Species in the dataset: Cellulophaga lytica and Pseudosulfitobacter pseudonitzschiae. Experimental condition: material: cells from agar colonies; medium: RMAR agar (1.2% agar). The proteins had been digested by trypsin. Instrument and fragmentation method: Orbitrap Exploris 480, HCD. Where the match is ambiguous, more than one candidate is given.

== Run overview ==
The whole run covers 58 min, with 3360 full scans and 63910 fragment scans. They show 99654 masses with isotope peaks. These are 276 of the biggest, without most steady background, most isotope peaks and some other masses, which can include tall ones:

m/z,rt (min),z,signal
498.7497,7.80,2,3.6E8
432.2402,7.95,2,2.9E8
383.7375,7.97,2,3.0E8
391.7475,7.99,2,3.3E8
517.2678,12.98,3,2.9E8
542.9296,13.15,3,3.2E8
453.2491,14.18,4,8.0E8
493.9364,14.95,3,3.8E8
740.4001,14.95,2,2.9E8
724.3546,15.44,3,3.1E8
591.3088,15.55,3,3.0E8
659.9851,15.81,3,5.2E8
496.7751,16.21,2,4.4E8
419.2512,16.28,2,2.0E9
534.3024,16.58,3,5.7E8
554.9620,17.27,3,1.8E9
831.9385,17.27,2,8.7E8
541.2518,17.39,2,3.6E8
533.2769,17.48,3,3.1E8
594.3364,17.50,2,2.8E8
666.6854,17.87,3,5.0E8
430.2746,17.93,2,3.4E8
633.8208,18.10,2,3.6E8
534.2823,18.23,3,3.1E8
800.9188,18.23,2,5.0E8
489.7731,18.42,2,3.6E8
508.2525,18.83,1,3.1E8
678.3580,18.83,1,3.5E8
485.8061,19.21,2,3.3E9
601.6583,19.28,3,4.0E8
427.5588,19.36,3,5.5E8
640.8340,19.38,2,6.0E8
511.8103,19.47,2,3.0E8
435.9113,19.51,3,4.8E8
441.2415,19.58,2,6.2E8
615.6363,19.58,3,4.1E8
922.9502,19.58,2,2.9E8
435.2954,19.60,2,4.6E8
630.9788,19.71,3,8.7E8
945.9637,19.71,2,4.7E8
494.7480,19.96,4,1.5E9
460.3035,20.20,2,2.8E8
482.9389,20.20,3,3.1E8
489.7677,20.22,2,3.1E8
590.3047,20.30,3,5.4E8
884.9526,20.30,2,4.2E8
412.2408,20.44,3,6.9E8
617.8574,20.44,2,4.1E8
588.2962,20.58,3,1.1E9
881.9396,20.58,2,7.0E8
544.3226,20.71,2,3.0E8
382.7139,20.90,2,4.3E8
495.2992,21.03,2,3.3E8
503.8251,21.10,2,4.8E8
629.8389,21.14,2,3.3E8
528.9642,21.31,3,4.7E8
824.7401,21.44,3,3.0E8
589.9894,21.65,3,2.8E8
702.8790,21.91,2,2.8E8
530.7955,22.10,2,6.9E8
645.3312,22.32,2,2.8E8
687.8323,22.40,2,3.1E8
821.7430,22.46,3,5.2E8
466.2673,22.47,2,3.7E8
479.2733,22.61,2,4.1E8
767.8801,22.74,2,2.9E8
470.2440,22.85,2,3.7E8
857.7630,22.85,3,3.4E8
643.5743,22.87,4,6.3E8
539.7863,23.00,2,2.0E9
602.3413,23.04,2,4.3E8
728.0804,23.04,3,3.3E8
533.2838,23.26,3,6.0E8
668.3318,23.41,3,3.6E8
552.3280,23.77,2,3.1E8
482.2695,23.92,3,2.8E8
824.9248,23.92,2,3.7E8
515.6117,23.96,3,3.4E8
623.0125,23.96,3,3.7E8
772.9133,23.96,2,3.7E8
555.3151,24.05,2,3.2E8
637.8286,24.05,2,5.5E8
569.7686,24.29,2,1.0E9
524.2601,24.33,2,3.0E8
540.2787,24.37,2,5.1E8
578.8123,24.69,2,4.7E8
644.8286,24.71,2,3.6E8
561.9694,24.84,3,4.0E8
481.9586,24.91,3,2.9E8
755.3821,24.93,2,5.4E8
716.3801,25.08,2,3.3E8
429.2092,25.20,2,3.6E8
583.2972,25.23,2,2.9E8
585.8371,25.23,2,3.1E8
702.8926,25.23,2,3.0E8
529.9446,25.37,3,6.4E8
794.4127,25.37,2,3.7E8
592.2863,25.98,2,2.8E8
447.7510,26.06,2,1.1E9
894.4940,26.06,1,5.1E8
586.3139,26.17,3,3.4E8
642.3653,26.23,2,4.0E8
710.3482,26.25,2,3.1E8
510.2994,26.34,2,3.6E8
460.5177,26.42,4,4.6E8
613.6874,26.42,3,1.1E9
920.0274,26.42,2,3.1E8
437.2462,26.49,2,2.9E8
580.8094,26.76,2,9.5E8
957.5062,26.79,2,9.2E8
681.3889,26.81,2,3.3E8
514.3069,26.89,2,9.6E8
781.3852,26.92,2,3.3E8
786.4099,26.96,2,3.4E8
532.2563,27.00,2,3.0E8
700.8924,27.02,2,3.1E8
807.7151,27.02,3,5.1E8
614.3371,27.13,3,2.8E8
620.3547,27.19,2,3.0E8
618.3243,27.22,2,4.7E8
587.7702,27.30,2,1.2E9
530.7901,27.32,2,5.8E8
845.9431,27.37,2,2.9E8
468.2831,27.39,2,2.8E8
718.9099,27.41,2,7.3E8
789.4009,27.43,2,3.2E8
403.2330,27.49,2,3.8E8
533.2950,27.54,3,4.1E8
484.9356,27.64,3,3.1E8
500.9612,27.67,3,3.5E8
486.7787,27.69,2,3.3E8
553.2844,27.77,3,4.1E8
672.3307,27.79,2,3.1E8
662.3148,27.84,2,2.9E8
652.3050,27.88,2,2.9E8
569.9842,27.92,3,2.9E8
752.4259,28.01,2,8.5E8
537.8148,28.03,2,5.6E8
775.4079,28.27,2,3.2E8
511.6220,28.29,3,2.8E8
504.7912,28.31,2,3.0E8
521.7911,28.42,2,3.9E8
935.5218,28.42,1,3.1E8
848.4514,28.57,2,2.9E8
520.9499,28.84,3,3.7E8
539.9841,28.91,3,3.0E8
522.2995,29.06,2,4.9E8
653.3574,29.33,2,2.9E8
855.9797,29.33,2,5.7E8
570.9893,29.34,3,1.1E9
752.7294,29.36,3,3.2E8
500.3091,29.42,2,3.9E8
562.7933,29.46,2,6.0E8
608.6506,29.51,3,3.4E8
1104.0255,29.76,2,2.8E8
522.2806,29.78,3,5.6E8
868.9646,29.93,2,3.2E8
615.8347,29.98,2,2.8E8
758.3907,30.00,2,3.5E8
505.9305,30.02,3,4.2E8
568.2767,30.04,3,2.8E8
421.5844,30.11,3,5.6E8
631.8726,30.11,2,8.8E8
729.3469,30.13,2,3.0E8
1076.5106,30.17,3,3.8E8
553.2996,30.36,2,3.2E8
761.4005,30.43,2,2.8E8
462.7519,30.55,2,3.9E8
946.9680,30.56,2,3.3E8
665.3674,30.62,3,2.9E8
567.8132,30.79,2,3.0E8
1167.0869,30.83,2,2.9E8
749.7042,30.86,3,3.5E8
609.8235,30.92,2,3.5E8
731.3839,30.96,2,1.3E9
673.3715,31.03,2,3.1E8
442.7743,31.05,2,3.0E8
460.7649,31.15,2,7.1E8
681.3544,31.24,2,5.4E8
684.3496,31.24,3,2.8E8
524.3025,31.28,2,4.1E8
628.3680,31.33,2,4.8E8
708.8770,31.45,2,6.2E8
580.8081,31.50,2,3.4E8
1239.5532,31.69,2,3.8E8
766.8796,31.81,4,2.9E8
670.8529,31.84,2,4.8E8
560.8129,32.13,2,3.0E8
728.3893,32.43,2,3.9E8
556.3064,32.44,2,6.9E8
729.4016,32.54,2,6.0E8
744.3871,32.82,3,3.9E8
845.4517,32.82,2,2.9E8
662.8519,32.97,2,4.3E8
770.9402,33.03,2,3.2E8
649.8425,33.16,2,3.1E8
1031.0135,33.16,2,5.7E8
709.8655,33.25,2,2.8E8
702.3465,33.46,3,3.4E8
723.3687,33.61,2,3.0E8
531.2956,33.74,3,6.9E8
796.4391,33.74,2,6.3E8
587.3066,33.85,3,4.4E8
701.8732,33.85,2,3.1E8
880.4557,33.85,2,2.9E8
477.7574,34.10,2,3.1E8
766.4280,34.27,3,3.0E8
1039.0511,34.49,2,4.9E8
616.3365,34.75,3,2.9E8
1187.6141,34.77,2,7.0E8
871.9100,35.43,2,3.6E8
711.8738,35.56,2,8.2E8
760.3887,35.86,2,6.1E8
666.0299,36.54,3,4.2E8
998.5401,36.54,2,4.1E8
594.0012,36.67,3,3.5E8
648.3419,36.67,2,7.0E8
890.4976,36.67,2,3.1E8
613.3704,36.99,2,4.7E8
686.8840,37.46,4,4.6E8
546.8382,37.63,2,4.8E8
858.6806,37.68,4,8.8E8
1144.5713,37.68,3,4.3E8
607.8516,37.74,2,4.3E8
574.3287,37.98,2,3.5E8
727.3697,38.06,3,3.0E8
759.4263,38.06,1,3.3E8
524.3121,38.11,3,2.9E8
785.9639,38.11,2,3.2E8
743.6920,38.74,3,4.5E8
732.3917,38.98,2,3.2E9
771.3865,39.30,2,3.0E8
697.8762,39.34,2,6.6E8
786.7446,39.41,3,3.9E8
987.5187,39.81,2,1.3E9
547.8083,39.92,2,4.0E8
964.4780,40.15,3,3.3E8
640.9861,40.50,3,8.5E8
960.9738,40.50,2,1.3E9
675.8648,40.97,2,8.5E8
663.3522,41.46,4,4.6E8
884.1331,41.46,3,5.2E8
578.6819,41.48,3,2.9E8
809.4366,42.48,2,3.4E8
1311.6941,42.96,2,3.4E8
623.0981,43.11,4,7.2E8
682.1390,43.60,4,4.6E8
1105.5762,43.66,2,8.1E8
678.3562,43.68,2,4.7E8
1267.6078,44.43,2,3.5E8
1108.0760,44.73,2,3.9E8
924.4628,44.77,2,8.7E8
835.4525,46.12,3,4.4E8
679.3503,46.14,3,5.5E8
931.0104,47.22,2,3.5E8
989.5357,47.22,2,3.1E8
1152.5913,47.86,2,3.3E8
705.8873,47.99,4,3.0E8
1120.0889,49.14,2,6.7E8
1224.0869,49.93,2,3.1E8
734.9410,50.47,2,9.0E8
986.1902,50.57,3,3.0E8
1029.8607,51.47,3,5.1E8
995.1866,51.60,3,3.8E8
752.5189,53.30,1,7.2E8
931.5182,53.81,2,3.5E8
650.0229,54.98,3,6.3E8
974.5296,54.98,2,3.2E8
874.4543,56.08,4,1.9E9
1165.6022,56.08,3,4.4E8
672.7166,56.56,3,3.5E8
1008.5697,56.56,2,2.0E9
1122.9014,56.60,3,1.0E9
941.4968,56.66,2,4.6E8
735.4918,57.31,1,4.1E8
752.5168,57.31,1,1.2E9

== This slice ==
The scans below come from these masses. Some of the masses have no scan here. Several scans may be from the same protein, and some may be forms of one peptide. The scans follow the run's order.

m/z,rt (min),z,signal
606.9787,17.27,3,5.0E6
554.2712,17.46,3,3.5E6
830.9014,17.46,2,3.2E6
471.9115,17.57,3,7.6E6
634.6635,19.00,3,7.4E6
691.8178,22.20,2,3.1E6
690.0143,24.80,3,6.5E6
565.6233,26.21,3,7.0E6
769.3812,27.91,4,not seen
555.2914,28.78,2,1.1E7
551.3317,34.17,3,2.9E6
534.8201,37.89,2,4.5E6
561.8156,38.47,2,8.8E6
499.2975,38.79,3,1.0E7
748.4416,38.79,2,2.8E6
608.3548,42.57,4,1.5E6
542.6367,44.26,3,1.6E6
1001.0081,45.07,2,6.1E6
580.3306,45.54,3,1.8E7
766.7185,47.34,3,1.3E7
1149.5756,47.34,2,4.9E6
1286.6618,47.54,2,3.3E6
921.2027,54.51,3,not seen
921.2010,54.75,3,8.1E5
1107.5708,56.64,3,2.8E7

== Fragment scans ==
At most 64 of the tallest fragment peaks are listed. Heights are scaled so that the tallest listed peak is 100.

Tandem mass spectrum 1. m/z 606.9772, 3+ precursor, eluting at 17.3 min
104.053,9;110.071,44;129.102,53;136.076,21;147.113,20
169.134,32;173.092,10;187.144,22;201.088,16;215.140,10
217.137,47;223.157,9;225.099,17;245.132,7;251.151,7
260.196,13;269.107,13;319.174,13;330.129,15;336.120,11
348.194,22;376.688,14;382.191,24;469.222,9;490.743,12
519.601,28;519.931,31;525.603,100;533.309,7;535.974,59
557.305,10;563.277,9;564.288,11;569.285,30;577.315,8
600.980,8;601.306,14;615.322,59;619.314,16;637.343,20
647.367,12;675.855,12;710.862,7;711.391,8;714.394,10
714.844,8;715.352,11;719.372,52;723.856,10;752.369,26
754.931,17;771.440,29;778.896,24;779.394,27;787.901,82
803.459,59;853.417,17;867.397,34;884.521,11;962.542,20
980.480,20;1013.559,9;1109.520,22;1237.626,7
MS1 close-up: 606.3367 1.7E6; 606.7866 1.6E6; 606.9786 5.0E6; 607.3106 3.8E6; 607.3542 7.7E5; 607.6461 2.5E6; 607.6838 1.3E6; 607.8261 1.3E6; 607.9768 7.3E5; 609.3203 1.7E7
Annotated peaks: {"Imm-M": 104.053, "Imm-H": 110.071, "y1-H2O": 129.102, "Imm-Y": 136.076, "y1": 147.113, "a2": 217.137, "HS internal": 225.099, "b2": 245.132, "MH internal": 269.107, "y5 2+": 319.174, "y6 2+": 376.688, "b3": 382.191, "b4": 469.222, "y8 2+": 490.743, "y13 3+": 525.603, "y14 3+": 569.285, "parent-H2O 3+": 600.980, "parent-NH3 3+": 601.306, "y10 2+": 619.314, "y5": 637.343, "y11 2+": 675.855, "y12-NH3 2+": 710.862, "y12 2+": 719.372, "y6": 752.369, "y13-H2O 2+": 778.896, "y13-NH3 2+": 779.394, "y13 2+": 787.901, "y14 2+": 853.417, "y7": 867.397, "y8": 980.480, "y9": 1109.520, "y10": 1237.626}
First choice: IMHSLKELDDGRYNK, probability 0.99
Source protein: DNA topoisomerase (ATP-hydrolyzing) (Celly_2984, F0RCR9)

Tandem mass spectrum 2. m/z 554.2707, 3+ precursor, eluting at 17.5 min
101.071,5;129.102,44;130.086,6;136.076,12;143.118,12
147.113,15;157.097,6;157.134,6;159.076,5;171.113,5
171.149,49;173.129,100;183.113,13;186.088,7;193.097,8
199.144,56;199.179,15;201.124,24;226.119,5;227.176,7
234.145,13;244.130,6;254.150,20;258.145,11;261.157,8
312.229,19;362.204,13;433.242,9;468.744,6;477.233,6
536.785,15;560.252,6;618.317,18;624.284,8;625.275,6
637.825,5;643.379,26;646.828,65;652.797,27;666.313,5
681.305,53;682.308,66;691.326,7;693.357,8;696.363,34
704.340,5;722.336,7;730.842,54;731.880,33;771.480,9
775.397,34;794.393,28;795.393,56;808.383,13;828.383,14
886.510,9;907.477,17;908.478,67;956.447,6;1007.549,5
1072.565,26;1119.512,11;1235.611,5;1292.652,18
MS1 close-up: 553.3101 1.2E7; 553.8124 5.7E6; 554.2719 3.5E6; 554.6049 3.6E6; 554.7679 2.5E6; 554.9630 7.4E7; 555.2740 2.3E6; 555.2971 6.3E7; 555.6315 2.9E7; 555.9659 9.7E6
Annotated peaks: {"Imm-Q": 101.071, "y1-H2O": 129.102, "y1-NH3": 130.086, "Imm-Y": 136.076, "y1": 147.113, "a2": 173.129, "b2-H2O": 183.113, "b2": 201.124, "y2": 234.145, "b3": 258.145, "y3": 362.204, "y4": 477.233, "y9 2+": 560.252, "y10 2+": 624.284, "y11 2+": 652.797, "y6": 691.326, "y13-NH3 2+": 722.336, "y13 2+": 730.842, "y7": 828.383, "y8": 956.447, "y9": 1119.512}
First choice: SIGVGQYQHDVDQSK, probability 0.99
Source protein: Tex-like protein (Celly_1727, F0RBC9)
Apparently also in the isolation window: VVIIGSSTDSK (2+), giving b2 199.144, b3 312.229, y7 681.305, y8 794.393, y9 907.477

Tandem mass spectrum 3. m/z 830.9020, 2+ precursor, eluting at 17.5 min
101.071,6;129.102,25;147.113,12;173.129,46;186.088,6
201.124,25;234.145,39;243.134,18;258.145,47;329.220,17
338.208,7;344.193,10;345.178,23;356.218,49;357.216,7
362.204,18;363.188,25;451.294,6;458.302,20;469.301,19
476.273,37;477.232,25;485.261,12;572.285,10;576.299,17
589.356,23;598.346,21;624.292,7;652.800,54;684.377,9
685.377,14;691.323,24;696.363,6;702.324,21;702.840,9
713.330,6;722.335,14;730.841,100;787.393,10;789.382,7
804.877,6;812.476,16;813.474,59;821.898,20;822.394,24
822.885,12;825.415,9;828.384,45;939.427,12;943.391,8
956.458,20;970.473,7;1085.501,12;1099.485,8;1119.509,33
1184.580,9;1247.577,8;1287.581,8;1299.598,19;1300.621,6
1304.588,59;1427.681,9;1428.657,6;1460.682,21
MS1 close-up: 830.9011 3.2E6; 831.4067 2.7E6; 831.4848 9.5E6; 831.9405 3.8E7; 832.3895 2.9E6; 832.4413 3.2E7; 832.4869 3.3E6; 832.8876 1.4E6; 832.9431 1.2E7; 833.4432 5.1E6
The same neutral mass as scan 2, at another charge and at about the same time. The peaks in common include scan 2's y4, y6, y7, y8, y9, y10 2+, y11 2+ and y13 2+.
Annotated peaks: {"Imm-Q": 101.071, "y1-H2O": 129.102, "y1": 147.113, "a2": 173.129, "GQ internal": 186.088, "b2": 201.124, "y2": 234.145, "b3": 258.145, "a4": 329.220, "y3-H2O": 344.193, "y3-NH3": 345.178, "b4": 357.216, "y3": 362.204, "y4": 477.232, "y5": 576.299, "y10 2+": 624.292, "y11 2+": 652.800, "y6": 691.323, "y12 2+": 702.324, "y13-NH3 2+": 722.335, "y13 2+": 730.841, "y14 2+": 787.393, "parent-H2O 2+": 821.898, "parent-NH3 2+": 822.394, "y7": 828.384, "y8-NH3": 939.427, "y8": 956.458, "b9": 970.473, "b10": 1085.501, "y9": 1119.509, "b11": 1184.580, "y10": 1247.577, "y11-NH3": 1287.581, "b12": 1299.598, "y11": 1304.588, "b13": 1427.681, "y13": 1460.682}
First choice: SIGVGQYQHDVDQSK, probability 0.99
Source protein: Tex-like protein (Celly_1727, F0RBC9)

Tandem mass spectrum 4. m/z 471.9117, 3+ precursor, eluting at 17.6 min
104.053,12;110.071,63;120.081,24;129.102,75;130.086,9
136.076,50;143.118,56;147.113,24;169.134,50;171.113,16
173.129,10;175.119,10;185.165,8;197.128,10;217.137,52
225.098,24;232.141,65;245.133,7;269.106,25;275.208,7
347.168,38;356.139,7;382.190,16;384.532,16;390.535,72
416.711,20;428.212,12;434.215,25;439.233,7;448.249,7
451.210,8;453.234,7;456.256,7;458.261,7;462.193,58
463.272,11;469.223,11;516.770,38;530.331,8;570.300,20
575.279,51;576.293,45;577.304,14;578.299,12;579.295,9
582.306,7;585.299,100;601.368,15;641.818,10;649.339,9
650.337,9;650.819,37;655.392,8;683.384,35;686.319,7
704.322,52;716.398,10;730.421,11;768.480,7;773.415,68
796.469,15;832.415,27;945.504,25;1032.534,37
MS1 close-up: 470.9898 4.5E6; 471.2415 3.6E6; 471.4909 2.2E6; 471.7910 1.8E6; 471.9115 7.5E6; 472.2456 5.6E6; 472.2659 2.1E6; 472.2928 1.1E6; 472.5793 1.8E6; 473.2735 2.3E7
Against scan 1, the neutral mass is about 405.20 Da lighter. The peaks in common include that scan's b2, b3 and b4. Moved by the same mass: scan 1's y5 to 232.141 (y2 here), y6 to 347.168 (y3 here), y7 to 462.193 (y4 here), y8 to 575.279 (y5 here), y9 to 704.322 (y6 here).
Annotated peaks: {"Imm-M": 104.053, "Imm-H": 110.071, "y1": 175.119, "a2": 217.137, "HS internal": 225.098, "y2": 232.141, "b2": 245.133, "MH internal": 269.106, "y3": 347.168, "MHS internal": 356.139, "b3": 382.190, "y10 3+": 390.535, "y7 2+": 416.711, "y11 3+": 434.215, "b4-H2O": 451.210, "SLKE internal": 458.261, "y4": 462.193, "b4": 469.223, "y9 2+": 516.770, "y5": 575.279, "y10-H2O 2+": 576.293, "b5": 582.306, "y10 2+": 585.299, "y11-H2O 2+": 641.818, "y11 2+": 650.819, "y6": 704.322, "y7": 832.415, "y8": 945.504, "y9": 1032.534}
First choice: IMHSLKELDDGR, probability 0.99
Source protein: DNA topoisomerase (ATP-hydrolyzing) (Celly_2984, F0RCR9)
Apparently also in the isolation window: RLADNLIK (2+), giving y1 147.113, b4 456.256, b5 570.300, b6 683.384, b7 796.469

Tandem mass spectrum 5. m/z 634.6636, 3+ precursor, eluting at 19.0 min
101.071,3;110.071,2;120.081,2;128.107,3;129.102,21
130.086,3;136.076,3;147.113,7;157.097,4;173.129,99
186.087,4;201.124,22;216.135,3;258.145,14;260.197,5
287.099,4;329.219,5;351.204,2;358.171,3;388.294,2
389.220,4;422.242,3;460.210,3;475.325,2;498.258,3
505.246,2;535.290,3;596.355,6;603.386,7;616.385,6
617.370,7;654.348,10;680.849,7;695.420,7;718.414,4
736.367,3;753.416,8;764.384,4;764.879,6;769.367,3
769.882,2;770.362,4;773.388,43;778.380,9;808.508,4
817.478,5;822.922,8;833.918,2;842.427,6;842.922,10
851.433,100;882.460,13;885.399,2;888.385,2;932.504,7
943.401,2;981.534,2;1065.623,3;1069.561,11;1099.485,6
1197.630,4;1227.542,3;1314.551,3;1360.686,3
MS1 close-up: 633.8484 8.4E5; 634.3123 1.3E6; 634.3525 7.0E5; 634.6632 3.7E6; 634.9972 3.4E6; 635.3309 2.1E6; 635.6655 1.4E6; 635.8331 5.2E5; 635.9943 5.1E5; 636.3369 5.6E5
Against scan 2, the neutral mass is about 241.18 Da heavier. The peaks in common include that scan's b2, b3 and y1. Shifted by that mass: that scan's y2 to 475.325 (y4 here), y3 to 603.386 (y5 here), y4 to 718.414 (y6 here), y6 to 932.504 (y8 here), y7 to 1069.561 (y9 here).
Annotated peaks: {"Imm-Q": 101.071, "Imm-H": 110.071, "y1-H2O": 129.102, "y1-NH3": 130.086, "Imm-Y": 136.076, "y1": 147.113, "GV internal": 157.097, "a2": 173.129, "GQ internal": 186.087, "b2": 201.124, "SK internal": 216.135, "b3": 258.145, "y2": 260.197, "SKL internal": 329.219, "y3": 388.294, "y4": 475.325, "y9 2+": 535.290, "y5": 603.386, "y11 2+": 680.849, "y6": 718.414, "y12-NH3 2+": 736.367, "y13-H2O 2+": 764.384, "y13-NH3 2+": 764.879, "y13 2+": 773.388, "y7": 817.478, "y14 2+": 822.922, "y15-H2O 2+": 842.427, "y15-NH3 2+": 842.922, "y15 2+": 851.433, "y8": 932.504, "y9": 1069.561, "y10": 1197.630, "y11": 1360.686}
First choice: SIGVGQYQHDVDQSKLK, probability 0.99
Source protein: Tex-like protein (Celly_1727, F0RBC9)

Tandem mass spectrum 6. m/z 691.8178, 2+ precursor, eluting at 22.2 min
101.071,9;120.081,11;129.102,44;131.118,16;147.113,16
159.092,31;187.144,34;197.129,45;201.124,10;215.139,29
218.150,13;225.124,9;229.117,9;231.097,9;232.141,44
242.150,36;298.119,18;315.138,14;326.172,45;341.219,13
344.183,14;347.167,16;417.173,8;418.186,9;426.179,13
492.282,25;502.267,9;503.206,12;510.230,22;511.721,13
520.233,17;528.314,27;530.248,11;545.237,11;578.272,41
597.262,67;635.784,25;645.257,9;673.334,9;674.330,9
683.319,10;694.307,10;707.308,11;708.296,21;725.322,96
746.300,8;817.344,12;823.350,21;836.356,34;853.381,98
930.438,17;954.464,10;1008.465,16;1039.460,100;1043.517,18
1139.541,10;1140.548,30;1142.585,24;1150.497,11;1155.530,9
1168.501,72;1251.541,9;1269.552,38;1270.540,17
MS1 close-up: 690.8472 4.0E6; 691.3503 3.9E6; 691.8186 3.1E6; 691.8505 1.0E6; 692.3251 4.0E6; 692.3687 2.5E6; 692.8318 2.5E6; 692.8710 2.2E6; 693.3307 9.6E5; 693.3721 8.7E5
Annotated peaks: {"Imm-Q": 101.071, "Imm-W": 159.092, "a2": 187.144, "b2-H2O": 197.129, "b2": 215.139, "TE internal": 231.097, "y2": 232.141, "b3-H2O": 326.172, "b3": 344.183, "y3": 347.167, "y7-H2O 2+": 418.186, "y4": 510.230, "y8-NH3 2+": 511.721, "y8 2+": 520.233, "TEWQ internal": 545.237, "y5": 597.262, "y6-H2O": 707.308, "y6-NH3": 708.296, "y6": 725.322, "y7-NH3": 836.356, "y7": 853.381, "y8": 1039.460, "y9-H2O": 1150.497, "y9": 1168.501, "y10-H2O": 1251.541, "y10": 1269.552}
First choice: ITEWQQSYDGR, probability 0.90
Source protein: DNA topoisomerase (ATP-hydrolyzing) (Celly_2984, F0RCR9)

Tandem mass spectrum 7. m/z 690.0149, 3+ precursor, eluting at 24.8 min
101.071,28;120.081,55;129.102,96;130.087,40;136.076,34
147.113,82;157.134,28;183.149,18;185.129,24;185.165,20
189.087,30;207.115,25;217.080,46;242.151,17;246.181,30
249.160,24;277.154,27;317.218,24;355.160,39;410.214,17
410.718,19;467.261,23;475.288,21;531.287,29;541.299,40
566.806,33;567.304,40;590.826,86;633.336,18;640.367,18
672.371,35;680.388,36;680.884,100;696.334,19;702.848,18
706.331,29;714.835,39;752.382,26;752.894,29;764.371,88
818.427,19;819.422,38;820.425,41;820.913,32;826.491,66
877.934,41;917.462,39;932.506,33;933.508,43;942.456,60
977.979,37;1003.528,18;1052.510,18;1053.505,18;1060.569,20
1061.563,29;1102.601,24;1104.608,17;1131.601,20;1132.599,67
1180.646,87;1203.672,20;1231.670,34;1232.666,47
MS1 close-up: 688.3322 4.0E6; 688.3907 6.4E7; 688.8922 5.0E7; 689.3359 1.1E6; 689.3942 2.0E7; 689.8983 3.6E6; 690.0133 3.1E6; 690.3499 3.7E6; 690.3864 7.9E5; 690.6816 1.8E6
Annotated peaks: {"Imm-F": 120.081, "Imm-Y": 136.076, "a2": 157.134, "b2": 185.129, "b5": 541.299, "b6": 640.367, "y12 2+": 714.835, "y13 2+": 764.371, "y14 2+": 820.913, "y15 2+": 877.934, "y16 2+": 942.456, "y17 2+": 977.979}
First choice: LAENIVNYRNENGAFTSR, probability 0.90
Source protein: Tex-like protein (Celly_1727, F0RBC9)

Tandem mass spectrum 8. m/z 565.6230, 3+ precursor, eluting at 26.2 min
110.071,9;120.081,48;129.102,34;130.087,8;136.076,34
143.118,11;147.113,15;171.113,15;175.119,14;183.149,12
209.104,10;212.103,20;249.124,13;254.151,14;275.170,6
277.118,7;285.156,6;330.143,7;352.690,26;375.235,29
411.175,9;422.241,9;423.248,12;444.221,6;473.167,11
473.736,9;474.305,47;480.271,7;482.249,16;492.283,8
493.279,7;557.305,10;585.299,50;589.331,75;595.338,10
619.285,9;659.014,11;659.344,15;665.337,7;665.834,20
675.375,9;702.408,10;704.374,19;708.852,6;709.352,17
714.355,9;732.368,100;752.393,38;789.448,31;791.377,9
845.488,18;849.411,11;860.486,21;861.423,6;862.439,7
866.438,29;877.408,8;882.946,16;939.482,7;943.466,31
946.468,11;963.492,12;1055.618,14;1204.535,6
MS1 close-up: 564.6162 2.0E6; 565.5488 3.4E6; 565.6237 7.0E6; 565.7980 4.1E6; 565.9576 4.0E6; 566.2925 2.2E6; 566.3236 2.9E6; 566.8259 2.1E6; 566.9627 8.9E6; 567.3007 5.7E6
Annotated peaks: {"Imm-F": 120.081, "Imm-Y": 136.076, "y1": 175.119, "PN internal": 212.103, "EF-CO internal": 249.124, "EF internal": 277.118, "y3": 375.235, "y8-NH3 2+": 473.736, "y4": 474.305, "y8 2+": 482.249, "a5": 557.305, "b5": 585.299, "y5": 589.331, "a6": 704.374, "b6-H2O": 714.355, "b6": 732.368, "y6": 752.393, "y7-NH3": 849.411, "y7": 866.438, "b8": 943.466, "y8-NH3": 946.468, "y8": 963.492, "b10-NH3": 1204.535}
First choice: IARDEFPNYDVTVR, probability 0.99
Source protein: Tex-like protein (Celly_1727, F0RBC9)

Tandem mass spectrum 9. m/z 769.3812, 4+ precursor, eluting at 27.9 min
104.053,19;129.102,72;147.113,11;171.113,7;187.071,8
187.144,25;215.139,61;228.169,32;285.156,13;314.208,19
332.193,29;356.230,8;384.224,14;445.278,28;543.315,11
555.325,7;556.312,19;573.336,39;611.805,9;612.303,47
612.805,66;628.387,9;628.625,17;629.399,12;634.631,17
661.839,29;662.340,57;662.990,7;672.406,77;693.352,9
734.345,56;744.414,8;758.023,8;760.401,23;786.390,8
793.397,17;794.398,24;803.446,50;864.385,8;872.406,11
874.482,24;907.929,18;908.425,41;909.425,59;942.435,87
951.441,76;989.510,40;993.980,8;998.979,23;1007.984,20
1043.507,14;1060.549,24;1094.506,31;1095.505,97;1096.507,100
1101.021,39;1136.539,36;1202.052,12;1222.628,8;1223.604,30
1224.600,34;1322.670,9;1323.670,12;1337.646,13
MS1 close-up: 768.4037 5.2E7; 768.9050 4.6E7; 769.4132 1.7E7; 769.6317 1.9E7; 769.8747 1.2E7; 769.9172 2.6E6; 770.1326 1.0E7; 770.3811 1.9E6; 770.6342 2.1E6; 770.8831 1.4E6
Annotated peaks: {"Imm-M": 104.053, "y1-H2O": 129.102, "y1": 147.113, "b2": 171.113, "DA internal": 187.071, "b3": 285.156, "y3": 332.193, "a4": 356.230, "b4": 384.224, "y4": 445.278, "y5-NH3": 556.312, "y5": 573.336, "b18 3+": 634.631, "y6": 672.406, "b21 3+": 734.345, "b22 3+": 758.023, "b14 2+": 786.390, "y7": 803.446, "b16 2+": 872.406, "y8": 874.482, "b17 2+": 907.929, "b18-H2O 2+": 942.435, "b18 2+": 951.441, "y9": 989.510, "b19-H2O 2+": 998.979, "b19 2+": 1007.984, "b20 2+": 1043.507, "y10": 1060.549, "b21 2+": 1101.021, "b22 2+": 1136.539, "b23 2+": 1202.052, "b12": 1337.646}
First choice: VANVVGHTMQYHPHGDASIADAMVQIGQK, probability 0.99
Source protein: DNA topoisomerase (ATP-hydrolyzing) (Celly_2984, F0RCR9)
Apparently also in the isolation window: TLVKWDTFNGAAGR (2+), giving b2 215.139, b3 314.208, b5 628.387, y8 793.397, y9 908.425, y10 1094.506

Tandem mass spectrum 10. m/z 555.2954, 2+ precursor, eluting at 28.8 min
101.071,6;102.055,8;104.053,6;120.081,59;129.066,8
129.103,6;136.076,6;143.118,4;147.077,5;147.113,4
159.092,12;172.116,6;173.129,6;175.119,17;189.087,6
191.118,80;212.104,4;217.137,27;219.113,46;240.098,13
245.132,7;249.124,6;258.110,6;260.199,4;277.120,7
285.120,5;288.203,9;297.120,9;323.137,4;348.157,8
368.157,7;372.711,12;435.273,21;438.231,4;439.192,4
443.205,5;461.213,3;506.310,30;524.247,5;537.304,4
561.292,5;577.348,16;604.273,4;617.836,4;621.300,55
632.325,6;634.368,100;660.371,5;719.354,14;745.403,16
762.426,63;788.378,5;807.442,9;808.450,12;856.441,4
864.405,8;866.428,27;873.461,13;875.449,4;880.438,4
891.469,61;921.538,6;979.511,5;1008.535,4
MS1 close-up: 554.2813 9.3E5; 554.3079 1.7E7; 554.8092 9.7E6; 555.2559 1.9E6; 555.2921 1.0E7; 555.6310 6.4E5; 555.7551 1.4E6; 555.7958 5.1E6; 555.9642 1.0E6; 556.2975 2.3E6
Annotated peaks: {"Imm-Q": 101.071, "Imm-E": 102.055, "Imm-F": 120.081, "GA internal": 129.066, "y1": 175.119, "a2": 191.118, "b2": 219.113, "EQ-H2O internal": 240.098, "FE-CO internal": 249.124, "EQ internal": 258.110, "FE internal": 277.120, "y2": 288.203, "b3": 348.157, "y3": 435.273, "y4": 506.310, "y5": 577.348, "b6": 604.273, "y6": 634.368, "y7-NH3": 745.403, "y7": 762.426, "y8-H2O": 873.461, "y8": 891.469}
First choice: AFEQGAAFLR, probability 0.90
Source protein: Tex-like protein (Celly_1727, F0RBC9)

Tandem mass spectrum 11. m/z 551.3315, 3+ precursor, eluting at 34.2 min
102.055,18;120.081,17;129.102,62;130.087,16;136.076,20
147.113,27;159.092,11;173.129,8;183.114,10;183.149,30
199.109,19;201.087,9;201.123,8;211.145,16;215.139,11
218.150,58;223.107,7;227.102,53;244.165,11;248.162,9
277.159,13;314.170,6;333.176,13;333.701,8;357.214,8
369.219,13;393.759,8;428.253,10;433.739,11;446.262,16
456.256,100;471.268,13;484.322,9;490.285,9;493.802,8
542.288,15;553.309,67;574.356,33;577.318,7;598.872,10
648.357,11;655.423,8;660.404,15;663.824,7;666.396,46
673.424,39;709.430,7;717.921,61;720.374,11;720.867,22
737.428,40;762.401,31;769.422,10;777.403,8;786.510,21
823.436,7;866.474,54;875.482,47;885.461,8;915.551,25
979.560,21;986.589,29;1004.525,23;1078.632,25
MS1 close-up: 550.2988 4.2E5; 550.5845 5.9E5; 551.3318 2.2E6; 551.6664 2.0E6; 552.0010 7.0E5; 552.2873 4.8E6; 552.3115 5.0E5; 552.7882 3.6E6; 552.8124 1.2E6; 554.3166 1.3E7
Annotated peaks: {"Imm-E": 102.055, "y1-H2O": 129.102, "y1-NH3": 130.087, "y1": 147.113, "PL-CO internal": 183.149, "AE internal": 201.087, "y2-NH3": 201.123, "PL internal": 211.145, "y2": 218.150, "b5 2+": 277.159, "LAE internal": 314.170, "y3": 333.176, "b6 2+": 333.701, "KID internal": 357.214, "b7 2+": 369.219, "y7 2+": 393.759, "y4-H2O": 428.253, "b8 2+": 433.739, "y4": 446.262, "b4": 456.256, "b9 2+": 490.285, "y9 2+": 493.802, "b5": 553.309, "y5": 574.356, "y11 2+": 598.872, "b12 2+": 660.404, "b6": 666.396, "y6": 673.424, "b13 2+": 717.921, "b7": 737.428, "y7": 786.510, "b8": 866.474, "y8": 915.551, "b9": 979.560, "y9": 986.589, "b10": 1078.632}
First choice: RLADPLAELVKIDAK, probability 0.99
Source protein: Tex-like protein (Celly_1727, F0RBC9)

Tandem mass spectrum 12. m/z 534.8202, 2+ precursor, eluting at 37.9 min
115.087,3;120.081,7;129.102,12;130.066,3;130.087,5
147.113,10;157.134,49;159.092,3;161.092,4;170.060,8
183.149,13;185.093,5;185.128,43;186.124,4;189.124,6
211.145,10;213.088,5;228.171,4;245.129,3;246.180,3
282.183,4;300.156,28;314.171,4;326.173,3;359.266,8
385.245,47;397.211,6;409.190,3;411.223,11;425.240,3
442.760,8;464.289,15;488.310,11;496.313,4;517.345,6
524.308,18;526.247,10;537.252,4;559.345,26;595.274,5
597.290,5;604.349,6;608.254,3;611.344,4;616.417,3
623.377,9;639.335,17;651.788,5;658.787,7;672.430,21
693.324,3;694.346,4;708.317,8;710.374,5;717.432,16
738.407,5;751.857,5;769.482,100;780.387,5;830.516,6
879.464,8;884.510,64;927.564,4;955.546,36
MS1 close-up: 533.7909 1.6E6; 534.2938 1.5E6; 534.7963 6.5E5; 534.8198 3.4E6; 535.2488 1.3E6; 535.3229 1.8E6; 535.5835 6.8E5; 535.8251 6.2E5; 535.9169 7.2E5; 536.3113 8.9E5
Annotated peaks: {"y1-H2O": 129.102, "y1-NH3": 130.087, "y1": 147.113, "a2": 157.134, "PL-CO internal": 183.149, "DP-CO internal": 185.093, "b2": 185.128, "PL internal": 211.145, "DP internal": 213.088, "y2-H2O": 228.171, "y2": 246.180, "PLA internal": 282.183, "b3": 300.156, "LAE internal": 314.171, "DPL internal": 326.173, "y3": 359.266, "y7 2+": 385.245, "b4": 397.211, "PLAE internal": 411.223, "y8 2+": 442.760, "y4": 488.310, "PLAEL internal": 524.308, "y5": 559.345, "PLAELV internal": 623.377, "y6": 672.430, "b7": 710.374, "y7": 769.482, "y8": 884.510, "y9": 955.546}
First choice: LADPLAELVK, probability 0.99
Source protein: Tex-like protein (Celly_1727, F0RBC9)

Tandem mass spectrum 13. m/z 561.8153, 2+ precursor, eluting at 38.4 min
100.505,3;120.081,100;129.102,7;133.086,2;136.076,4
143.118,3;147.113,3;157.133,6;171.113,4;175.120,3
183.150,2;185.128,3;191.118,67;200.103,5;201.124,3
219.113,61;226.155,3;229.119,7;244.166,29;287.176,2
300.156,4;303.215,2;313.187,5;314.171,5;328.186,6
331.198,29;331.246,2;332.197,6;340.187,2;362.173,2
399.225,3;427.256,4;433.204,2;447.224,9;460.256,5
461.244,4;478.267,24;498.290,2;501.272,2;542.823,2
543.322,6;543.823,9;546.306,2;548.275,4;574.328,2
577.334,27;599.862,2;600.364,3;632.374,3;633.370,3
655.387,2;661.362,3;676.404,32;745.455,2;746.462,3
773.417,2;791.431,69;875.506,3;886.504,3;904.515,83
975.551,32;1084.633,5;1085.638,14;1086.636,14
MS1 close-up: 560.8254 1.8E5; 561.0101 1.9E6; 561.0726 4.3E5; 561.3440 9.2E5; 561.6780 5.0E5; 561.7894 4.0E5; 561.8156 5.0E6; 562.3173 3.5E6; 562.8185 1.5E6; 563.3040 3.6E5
Annotated peaks: {"Imm-F": 120.081, "y1-H2O": 129.102, "y1": 147.113, "AL-CO internal": 157.133, "AL internal": 185.128, "a2": 191.118, "LD-CO internal": 201.124, "b2": 219.113, "y2-H2O": 226.155, "LD internal": 229.119, "y2": 244.166, "ALD internal": 300.156, "y3-H2O": 313.187, "y3-NH3": 314.171, "LDV internal": 328.186, "y3": 331.198, "b3": 332.197, "ALDV internal": 399.225, "LDVV internal": 427.256, "b4": 447.224, "y4-H2O": 460.256, "y4-NH3": 461.244, "y4": 478.267, "y5": 577.334, "y6": 676.404, "y7-H2O": 773.417, "y7": 791.431, "y8-H2O": 886.504, "y8": 904.515, "y9": 975.551}
First choice: FALDVVFSPK, probability 0.99
Source protein: DNA topoisomerase (ATP-hydrolyzing) (Celly_2984, F0RCR9)

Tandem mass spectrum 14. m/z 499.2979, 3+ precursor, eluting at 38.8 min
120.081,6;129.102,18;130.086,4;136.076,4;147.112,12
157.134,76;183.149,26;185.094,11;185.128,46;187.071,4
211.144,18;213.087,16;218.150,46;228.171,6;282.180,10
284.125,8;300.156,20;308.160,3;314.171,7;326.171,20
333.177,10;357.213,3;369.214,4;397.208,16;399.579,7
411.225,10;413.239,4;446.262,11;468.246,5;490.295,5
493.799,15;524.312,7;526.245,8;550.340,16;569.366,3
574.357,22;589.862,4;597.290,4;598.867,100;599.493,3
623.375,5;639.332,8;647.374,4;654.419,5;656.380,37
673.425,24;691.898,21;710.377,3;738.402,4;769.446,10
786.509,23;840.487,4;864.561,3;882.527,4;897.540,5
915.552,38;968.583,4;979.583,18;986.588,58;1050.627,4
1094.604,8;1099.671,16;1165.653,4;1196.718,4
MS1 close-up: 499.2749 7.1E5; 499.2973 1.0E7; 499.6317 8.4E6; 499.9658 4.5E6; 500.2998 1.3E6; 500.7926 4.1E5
Compared with scan 11, the neutral mass is about 156.10 Da lighter. The peaks in common include that scan's y4, y5, y6, y7, y8, y9, y9 2+ and y11 2+. Moved by the same mass: scan 11's b4 to 300.156 (b3 here), b5 to 397.208 (b4 here), b8 to 710.377 (b7 here).
Annotated peaks: {"y1-H2O": 129.102, "y1-NH3": 130.086, "y1": 147.112, "a2": 157.134, "PL-CO internal": 183.149, "b2": 185.128, "AD internal": 187.071, "PL internal": 211.144, "DP internal": 213.087, "y2": 218.150, "VK internal": 228.171, "PLA internal": 282.180, "ADP internal": 284.125, "b3": 300.156, "LAE internal": 314.171, "DPL internal": 326.171, "y3": 333.177, "KID internal": 357.213, "a4": 369.214, "b4": 397.208, "y11 3+": 399.579, "PLAE internal": 411.225, "AELV internal": 413.239, "y4": 446.262, "y9 2+": 493.799, "PLAEL internal": 524.312, "y10 2+": 550.340, "y5": 574.357, "y11-H2O 2+": 589.862, "y11 2+": 598.867, "PLAELV internal": 623.375, "y12-H2O 2+": 647.374, "y12 2+": 656.380, "y6": 673.425, "y13 2+": 691.898, "b7": 710.377, "y7": 786.509, "y8-H2O": 897.540, "y8": 915.552, "y9-H2O": 968.583, "y9": 986.588, "b10": 1050.627, "y10": 1099.671, "y11": 1196.718}
First choice: LADPLAELVKIDAK, probability 0.99
Source protein: Tex-like protein (Celly_1727, F0RBC9)

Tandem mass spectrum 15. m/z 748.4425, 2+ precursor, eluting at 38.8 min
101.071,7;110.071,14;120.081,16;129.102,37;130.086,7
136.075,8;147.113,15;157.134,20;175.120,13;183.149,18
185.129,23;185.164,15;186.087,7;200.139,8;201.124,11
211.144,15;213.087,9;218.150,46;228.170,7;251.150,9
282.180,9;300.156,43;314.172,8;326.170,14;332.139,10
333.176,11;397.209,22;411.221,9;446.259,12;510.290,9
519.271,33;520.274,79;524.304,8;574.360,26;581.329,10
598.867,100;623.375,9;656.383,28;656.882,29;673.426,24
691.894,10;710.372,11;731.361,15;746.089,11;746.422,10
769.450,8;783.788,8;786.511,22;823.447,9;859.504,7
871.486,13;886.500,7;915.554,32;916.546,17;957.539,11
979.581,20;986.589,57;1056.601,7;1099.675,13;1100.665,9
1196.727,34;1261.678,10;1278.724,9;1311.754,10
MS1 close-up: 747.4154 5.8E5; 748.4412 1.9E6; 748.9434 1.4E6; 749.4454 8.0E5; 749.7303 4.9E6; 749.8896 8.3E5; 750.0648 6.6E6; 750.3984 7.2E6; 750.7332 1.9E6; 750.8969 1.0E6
The same neutral mass as scan 14, at another charge and at about the same time. The peaks in common include that scan's y7, y8, y9, y10, y11, y11 2+, y12 2+ and y13 2+.
Annotated peaks: {"y1-H2O": 129.102, "y1-NH3": 130.086, "y1": 147.113, "a2": 157.134, "PL-CO internal": 183.149, "b2": 185.129, "y2-H2O": 200.139, "y2-NH3": 201.124, "PL internal": 211.144, "DP internal": 213.087, "y2": 218.150, "VK internal": 228.170, "PLA internal": 282.180, "b3": 300.156, "LAE internal": 314.172, "DPL internal": 326.170, "y3": 333.176, "b4": 397.209, "y4": 446.259, "b5": 510.290, "y5": 574.360, "b6": 581.329, "y11 2+": 598.867, "PLAELV internal": 623.375, "y12 2+": 656.383, "y12 2+ iso1": 656.882, "y6": 673.426, "y13 2+": 691.894, "b7": 710.372, "y7": 786.511, "y8": 915.554, "y9": 986.589, "y10": 1099.675, "y11": 1196.727, "b12": 1278.724, "y12": 1311.754}
First choice: LADPLAELVKIDAK, probability 0.99
Source protein: Tex-like protein (Celly_1727, F0RBC9)

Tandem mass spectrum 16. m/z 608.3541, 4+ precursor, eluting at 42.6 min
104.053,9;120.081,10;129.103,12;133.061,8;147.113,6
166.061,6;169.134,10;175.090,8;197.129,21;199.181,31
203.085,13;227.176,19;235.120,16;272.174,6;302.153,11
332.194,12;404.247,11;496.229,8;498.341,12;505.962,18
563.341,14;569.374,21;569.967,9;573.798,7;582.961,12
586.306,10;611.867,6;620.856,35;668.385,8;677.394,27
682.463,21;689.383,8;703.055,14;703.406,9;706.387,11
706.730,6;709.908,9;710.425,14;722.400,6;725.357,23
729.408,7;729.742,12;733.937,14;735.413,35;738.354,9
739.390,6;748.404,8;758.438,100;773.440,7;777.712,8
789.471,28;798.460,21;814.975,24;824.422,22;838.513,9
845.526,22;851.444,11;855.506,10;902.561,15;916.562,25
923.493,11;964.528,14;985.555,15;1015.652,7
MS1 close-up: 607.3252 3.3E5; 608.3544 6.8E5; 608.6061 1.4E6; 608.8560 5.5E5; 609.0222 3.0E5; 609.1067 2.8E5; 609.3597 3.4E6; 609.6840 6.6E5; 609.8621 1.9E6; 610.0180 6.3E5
Annotated peaks: {"Imm-F": 120.081, "y1-H2O": 129.103, "y1": 147.113, "a2": 199.181, "b2": 227.176, "y3": 332.194, "PHNF internal": 496.229, "y10 2+": 563.341, "y11 2+": 620.856, "y12-H2O 2+": 668.385, "y12 2+": 677.394, "y18 3+": 703.055, "y6": 710.425, "b6": 722.400, "y13 2+": 733.937, "y19 3+": 735.413, "PHNFIE internal": 738.354, "y14 2+": 798.460, "b8": 964.528, "y17 2+": 985.555}
First choice: ILPHNFIELIDSSIKHLKGQK, probability 0.99
Source protein: DNA topoisomerase (ATP-hydrolyzing) (Celly_2984, F0RCR9)
Apparently also in the isolation window: NRPIEDVVISTIEIVK (3+), giving b6 725.357, y7 789.471, b7 824.422, y8 902.561, b8 923.493

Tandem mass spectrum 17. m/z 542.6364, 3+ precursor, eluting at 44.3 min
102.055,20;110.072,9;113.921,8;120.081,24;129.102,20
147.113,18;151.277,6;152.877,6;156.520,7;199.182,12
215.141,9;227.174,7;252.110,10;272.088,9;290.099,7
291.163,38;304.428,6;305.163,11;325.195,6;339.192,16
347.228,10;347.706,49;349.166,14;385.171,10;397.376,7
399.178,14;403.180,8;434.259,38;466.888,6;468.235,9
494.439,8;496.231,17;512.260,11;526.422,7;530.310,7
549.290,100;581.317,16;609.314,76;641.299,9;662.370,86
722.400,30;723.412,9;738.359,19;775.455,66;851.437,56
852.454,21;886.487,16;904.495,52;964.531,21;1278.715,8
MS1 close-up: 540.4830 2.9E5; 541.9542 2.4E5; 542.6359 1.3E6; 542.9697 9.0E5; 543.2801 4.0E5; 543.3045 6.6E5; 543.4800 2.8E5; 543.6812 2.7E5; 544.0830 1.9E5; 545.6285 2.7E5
Annotated peaks: {"Imm-E": 102.055, "Imm-H": 110.072, "Imm-F": 120.081, "y1-H2O": 129.102, "y1": 147.113, "LI-CO internal": 199.182, "LI internal": 227.174, "HN internal": 252.110, "DSS-H2O internal": 272.088, "DSS internal": 290.099, "b5 2+": 305.163, "y3": 347.228, "HNF internal": 399.178, "IDSS internal": 403.180, "y4": 434.259, "PHNF internal": 496.231, "HNFI internal": 512.260, "b9-H2O 2+": 530.310, "y5": 549.290, "a5": 581.317, "b5": 609.314, "y6": 662.370, "b6": 722.400, "PHNFIE internal": 738.359, "y7": 775.455, "b7": 851.437, "y8-H2O": 886.487, "y8": 904.495, "b8": 964.531, "y11": 1278.715}
First choice: LPHNFIELIDSSIK, probability 0.99
Source protein: DNA topoisomerase (ATP-hydrolyzing) (Celly_2984, F0RCR9)

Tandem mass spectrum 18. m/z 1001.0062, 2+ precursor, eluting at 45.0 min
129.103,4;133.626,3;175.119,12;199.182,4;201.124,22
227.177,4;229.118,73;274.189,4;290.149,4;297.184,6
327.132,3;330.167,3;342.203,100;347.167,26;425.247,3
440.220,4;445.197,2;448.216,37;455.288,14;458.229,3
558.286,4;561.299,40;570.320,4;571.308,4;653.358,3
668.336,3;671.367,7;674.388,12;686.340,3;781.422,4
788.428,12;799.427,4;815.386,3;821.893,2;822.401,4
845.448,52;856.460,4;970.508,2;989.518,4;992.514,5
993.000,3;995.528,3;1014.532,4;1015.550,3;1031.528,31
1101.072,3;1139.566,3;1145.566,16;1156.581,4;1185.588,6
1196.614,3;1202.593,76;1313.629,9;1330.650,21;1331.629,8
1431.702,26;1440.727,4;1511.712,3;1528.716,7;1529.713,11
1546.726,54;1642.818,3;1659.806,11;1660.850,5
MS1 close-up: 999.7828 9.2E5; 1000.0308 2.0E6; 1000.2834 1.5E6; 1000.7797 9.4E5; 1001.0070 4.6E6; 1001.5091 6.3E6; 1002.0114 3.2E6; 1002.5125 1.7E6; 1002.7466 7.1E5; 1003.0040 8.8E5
Annotated peaks: {"y1": 175.119, "LL-CO internal": 199.182, "a2": 201.124, "LL internal": 227.177, "b2": 229.118, "y2": 290.149, "IDT internal": 330.167, "b3": 342.203, "y3": 347.167, "y4": 448.216, "b4": 455.288, "y5": 561.299, "b5": 570.320, "b6-H2O": 653.358, "b6": 671.367, "y6": 674.388, "y7": 788.428, "b7": 799.427, "y15-NH3 2+": 821.893, "y15-NH3 2+ iso1": 822.401, "y8": 845.448, "y9": 1031.528, "y10": 1145.566, "y11": 1202.593, "y12-NH3": 1313.629, "y12": 1330.650, "y13": 1431.702, "b13": 1440.727, "y14-H2O": 1528.716, "y14-NH3": 1529.713, "y14": 1546.726, "y15": 1659.806}
First choice: DLLIDTQGNWGNILTGDR, probability 0.99
Source protein: DNA topoisomerase (ATP-hydrolyzing) (Celly_2984, F0RCR9)

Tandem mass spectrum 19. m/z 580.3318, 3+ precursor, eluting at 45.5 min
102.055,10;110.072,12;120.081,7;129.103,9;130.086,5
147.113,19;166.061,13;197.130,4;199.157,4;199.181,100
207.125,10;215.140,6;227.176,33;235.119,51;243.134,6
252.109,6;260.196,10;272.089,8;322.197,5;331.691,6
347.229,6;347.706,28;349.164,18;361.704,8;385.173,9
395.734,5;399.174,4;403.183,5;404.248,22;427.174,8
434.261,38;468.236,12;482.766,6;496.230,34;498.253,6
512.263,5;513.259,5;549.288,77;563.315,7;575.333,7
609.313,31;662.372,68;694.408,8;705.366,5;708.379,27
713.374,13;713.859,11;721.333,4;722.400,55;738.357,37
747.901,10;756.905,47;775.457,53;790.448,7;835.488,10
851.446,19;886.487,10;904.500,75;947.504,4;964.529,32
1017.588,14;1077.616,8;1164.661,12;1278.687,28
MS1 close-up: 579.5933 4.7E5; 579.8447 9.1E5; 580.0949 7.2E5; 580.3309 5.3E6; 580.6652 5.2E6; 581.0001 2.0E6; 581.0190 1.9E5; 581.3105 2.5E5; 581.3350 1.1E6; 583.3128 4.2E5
Against scan 17, this peptide measures about 113.09 Da heavier. Recurring here: scan 17's y1, y3, y4, y5, y6, y7, y8 and y11. Moved by the same mass, divided by the ion's charge: scan 17's b5 to 722.400 (b6 here), b5 2+ to 361.704 (b6 2+ here), b6 to 835.488 (b7 here), b7 to 964.529 (b8 here), b8 to 1077.616 (b9 here).
Annotated peaks: {"Imm-E": 102.055, "Imm-H": 110.072, "Imm-F": 120.081, "y1-H2O": 129.103, "y1-NH3": 130.086, "y1": 147.113, "a2": 199.181, "PH-CO internal": 207.125, "IE-CO internal": 215.140, "b2": 227.176, "PH internal": 235.119, "IE internal": 243.134, "HN internal": 252.109, "y2": 260.196, "y6 2+": 331.691, "y3": 347.229, "PHN internal": 349.164, "b6 2+": 361.704, "IDSS internal": 403.183, "y4": 434.261, "b8 2+": 482.766, "PHNF internal": 496.230, "HNFI internal": 512.263, "y5": 549.288, "b5": 575.333, "PHNFI internal": 609.313, "y6": 662.372, "a6": 694.408, "b6-NH3": 705.366, "y12 2+": 708.379, "b6": 722.400, "PHNFIE internal": 738.357, "y13-H2O 2+": 747.901, "y13 2+": 756.905, "y7": 775.457, "b7": 835.488, "y8-H2O": 886.487, "y8": 904.500, "b8-NH3": 947.504, "b8": 964.529, "y9": 1017.588, "b9": 1077.616, "y10": 1164.661, "y11": 1278.687}
First choice: ILPHNFIELIDSSIK, probability 0.99
Source protein: DNA topoisomerase (ATP-hydrolyzing) (Celly_2984, F0RCR9)

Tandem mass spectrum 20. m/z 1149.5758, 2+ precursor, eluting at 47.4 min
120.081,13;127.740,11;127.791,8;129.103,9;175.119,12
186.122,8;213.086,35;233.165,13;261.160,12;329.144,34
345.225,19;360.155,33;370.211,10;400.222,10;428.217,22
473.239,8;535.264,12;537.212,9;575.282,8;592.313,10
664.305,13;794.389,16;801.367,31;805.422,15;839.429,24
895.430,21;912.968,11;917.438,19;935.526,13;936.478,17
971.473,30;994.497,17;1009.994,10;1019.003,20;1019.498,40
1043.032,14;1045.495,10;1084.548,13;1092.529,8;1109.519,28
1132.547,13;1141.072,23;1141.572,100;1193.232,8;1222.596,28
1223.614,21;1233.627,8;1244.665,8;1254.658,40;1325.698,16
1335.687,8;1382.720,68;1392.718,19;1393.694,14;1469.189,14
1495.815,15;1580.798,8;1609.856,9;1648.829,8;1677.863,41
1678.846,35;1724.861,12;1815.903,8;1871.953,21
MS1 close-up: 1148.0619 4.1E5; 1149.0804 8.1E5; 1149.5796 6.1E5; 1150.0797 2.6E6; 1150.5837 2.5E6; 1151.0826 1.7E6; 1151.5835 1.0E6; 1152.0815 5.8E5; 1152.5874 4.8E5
Annotated peaks: {"Imm-F": 120.081, "y1": 175.119, "a2": 233.165, "b2": 261.160, "y3": 345.225, "FPD internal": 360.155, "b4": 473.239, "y7": 794.389, "y16 2+": 839.429, "y8": 895.430, "y17 2+": 912.968, "y9": 994.497, "y19-H2O 2+": 1009.994, "y19 2+": 1019.003, "y19 2+ iso1": 1019.498, "y20 2+": 1092.529, "y10": 1109.519, "y11": 1222.596, "y12": 1335.687, "y13": 1392.718, "y15": 1580.798, "y16": 1677.863}
First choice: LFPDFPTSGIIDVTGYNDGLR as its M+1 isotope, probability 0.99
Source protein: DNA topoisomerase (ATP-hydrolyzing) (Celly_2984, F0RCR9)

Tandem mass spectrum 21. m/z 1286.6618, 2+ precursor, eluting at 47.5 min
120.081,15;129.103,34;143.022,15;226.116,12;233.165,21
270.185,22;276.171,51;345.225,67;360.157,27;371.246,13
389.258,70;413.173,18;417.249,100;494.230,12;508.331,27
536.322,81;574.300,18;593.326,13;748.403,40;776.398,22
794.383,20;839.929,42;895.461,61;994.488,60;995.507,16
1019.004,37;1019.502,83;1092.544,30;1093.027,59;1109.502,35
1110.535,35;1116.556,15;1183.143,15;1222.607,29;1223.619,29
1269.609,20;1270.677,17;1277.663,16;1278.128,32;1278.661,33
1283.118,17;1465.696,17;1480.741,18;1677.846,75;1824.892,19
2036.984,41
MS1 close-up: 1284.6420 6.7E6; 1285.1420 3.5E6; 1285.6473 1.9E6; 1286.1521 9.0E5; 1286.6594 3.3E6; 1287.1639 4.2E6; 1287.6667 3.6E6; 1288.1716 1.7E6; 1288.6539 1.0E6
Annotated peaks: {"Imm-F": 120.081, "b2": 276.171, "y3": 345.225, "FPD internal": 360.157, "b3-H2O": 371.246, "b3": 389.258, "a4": 508.331, "b4": 536.322, "y5": 574.300, "b6": 748.403, "y7": 794.383, "b7": 895.461, "y9": 994.488, "y19 2+": 1019.004, "y19 2+ iso1": 1019.502, "y20 2+": 1092.544, "y10": 1109.502, "y11": 1222.607, "y11 iso1": 1223.619, "parent-H2O 2+": 1277.663, "parent-NH3 2+": 1278.128, "y16": 1677.846, "y17": 1824.892, "y19": 2036.984}
First choice: FKLFPDFPTSGIIDVTGYNDGLR, probability 0.99
Source protein: DNA topoisomerase (ATP-hydrolyzing) (Celly_2984, F0RCR9)

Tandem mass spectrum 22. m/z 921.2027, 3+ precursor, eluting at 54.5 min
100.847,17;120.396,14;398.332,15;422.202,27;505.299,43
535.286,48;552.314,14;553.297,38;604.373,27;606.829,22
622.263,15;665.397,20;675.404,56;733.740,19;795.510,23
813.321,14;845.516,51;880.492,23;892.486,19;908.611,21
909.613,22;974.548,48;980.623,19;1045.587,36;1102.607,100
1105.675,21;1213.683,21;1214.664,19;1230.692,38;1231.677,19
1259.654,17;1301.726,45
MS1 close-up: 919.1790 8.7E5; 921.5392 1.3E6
Annotated peaks: {"b4-H2O": 422.202, "y5": 505.299, "b5-H2O": 535.286, "b10-H2O 2+": 552.314, "b5": 553.297, "y6": 604.373, "y13-H2O 2+": 606.829, "b12-H2O 2+": 665.397, "y7": 675.404, "y9": 845.516, "y10": 974.548, "y11": 1045.587, "y12": 1102.607, "y13": 1230.692, "y14": 1301.726}
First choice: EPVNLPVKFPLLLAQGAEGIAVGLSTK, probability 0.90
Source protein: DNA topoisomerase (ATP-hydrolyzing) (Celly_2984, F0RCR9)

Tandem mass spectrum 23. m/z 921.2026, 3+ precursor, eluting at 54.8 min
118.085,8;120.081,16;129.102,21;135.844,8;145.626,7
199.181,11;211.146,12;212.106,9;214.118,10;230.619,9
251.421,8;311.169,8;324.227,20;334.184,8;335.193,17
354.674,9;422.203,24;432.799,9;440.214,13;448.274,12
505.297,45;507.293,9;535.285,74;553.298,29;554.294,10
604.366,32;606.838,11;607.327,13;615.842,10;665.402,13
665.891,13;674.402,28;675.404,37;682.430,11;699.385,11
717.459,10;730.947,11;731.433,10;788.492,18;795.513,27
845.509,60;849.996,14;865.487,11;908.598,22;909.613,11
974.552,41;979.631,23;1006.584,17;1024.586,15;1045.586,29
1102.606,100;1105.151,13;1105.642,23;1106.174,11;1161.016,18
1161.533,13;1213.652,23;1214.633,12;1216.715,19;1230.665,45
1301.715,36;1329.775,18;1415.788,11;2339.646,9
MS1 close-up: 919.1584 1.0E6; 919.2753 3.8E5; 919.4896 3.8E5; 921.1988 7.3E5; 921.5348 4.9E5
The same precursor as scan 22 and at about the same time. Recurring here: that scan's y6, y7, y9, y10, y11, y12, y13 and y14.
Annotated peaks: {"Imm-F": 120.081, "y1-H2O": 129.102, "LP internal": 211.146, "VN internal": 214.118, "PVN internal": 311.169, "PLL internal": 324.227, "y3": 335.193, "b4-H2O": 422.203, "b4": 440.214, "y4": 448.274, "y5": 505.297, "b5-H2O": 535.285, "b5": 553.298, "y6": 604.366, "y13-H2O 2+": 606.838, "y13-NH3 2+": 607.327, "y13 2+": 615.842, "b12-H2O 2+": 665.402, "b12-NH3 2+": 665.891, "b12 2+": 674.402, "y7": 675.404, "PVKFPL internal": 682.430, "y15-NH3 2+": 699.385, "b13 2+": 730.947, "y8": 788.492, "y9": 845.509, "b16-H2O 2+": 849.996, "y10": 974.552, "b9-H2O": 1006.584, "b9": 1024.586, "y11": 1045.586, "y12": 1102.606, "y22 2+": 1105.151, "y13-NH3": 1213.652, "b11-H2O": 1216.715, "y13": 1230.665, "y14": 1301.715}
First choice: EPVNLPVKFPLLLAQGAEGIAVGLSTK, probability 0.99
Source protein: DNA topoisomerase (ATP-hydrolyzing) (Celly_2984, F0RCR9)

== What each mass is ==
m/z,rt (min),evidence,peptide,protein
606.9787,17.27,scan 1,IMHSLKELDDGRYNK,DNA topoisomerase (ATP-hydrolyzing) (F0RCR9)
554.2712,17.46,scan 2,SIGVGQYQHDVDQSK,Tex-like protein (F0RBC9)
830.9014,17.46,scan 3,SIGVGQYQHDVDQSK,Tex-like protein (F0RBC9)
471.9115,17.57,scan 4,IMHSLKELDDGR,DNA topoisomerase (ATP-hydrolyzing) (F0RCR9)
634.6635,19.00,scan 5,SIGVGQYQHDVDQSKLK,Tex-like protein (F0RBC9)
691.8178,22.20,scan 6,ITEWQQSYDGR,DNA topoisomerase (ATP-hydrolyzing) (F0RCR9)
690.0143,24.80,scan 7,LAENIVNYRNENGAFTSR,Tex-like protein (F0RBC9)
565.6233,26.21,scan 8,IARDEFPNYDVTVR,Tex-like protein (F0RBC9)
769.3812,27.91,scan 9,VANVVGHTMQYHPHGDASIADAMVQIGQK,DNA topoisomerase (ATP-hydrolyzing) (F0RCR9)
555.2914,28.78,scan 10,AFEQGAAFLR,Tex-like protein (F0RBC9)
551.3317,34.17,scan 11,RLADPLAELVKIDAK,Tex-like protein (F0RBC9)
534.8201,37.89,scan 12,LADPLAELVK,Tex-like protein (F0RBC9)
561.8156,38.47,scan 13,FALDVVFSPK,DNA topoisomerase (ATP-hydrolyzing) (F0RCR9)
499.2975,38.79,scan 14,LADPLAELVKIDAK,Tex-like protein (F0RBC9)
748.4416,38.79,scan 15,LADPLAELVKIDAK,Tex-like protein (F0RBC9)
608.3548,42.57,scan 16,ILPHNFIELIDSSIKHLKGQK,DNA topoisomerase (ATP-hydrolyzing) (F0RCR9)
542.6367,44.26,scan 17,LPHNFIELIDSSIK,DNA topoisomerase (ATP-hydrolyzing) (F0RCR9)
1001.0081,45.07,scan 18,DLLIDTQGNWGNILTGDR,DNA topoisomerase (ATP-hydrolyzing) (F0RCR9)
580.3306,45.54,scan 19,ILPHNFIELIDSSIK,DNA topoisomerase (ATP-hydrolyzing) (F0RCR9)
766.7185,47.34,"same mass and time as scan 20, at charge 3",LFPDFPTSGIIDVTGYNDGLR as its M+1 isotope,DNA topoisomerase (ATP-hydrolyzing) (F0RCR9)
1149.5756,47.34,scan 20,LFPDFPTSGIIDVTGYNDGLR as its M+1 isotope,DNA topoisomerase (ATP-hydrolyzing) (F0RCR9)
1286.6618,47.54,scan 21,FKLFPDFPTSGIIDVTGYNDGLR,DNA topoisomerase (ATP-hydrolyzing) (F0RCR9)
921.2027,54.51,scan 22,EPVNLPVKFPLLLAQGAEGIAVGLSTK,DNA topoisomerase (ATP-hydrolyzing) (F0RCR9)
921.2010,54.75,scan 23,EPVNLPVKFPLLLAQGAEGIAVGLSTK,DNA topoisomerase (ATP-hydrolyzing) (F0RCR9)
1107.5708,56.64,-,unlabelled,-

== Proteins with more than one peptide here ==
- Scans 1, 4, 6, 9, 13, 16, 17, 18, 19, 20, 21, 22 and 23: 12 peptides of DNA topoisomerase (ATP-hydrolyzing) (Celly_2984, F0RCR9). These scans cover residues 60-121, 135-155 and 158-228 of its 879 residues.
- Scans 2, 3, 5, 7, 8, 10, 11, 12, 14 and 15: 8 peptides of Tex-like protein (Celly_1727, F0RBC9). These scans cover residues 412-425, 433-464, 500-517 and 530-539 of its 707 residues.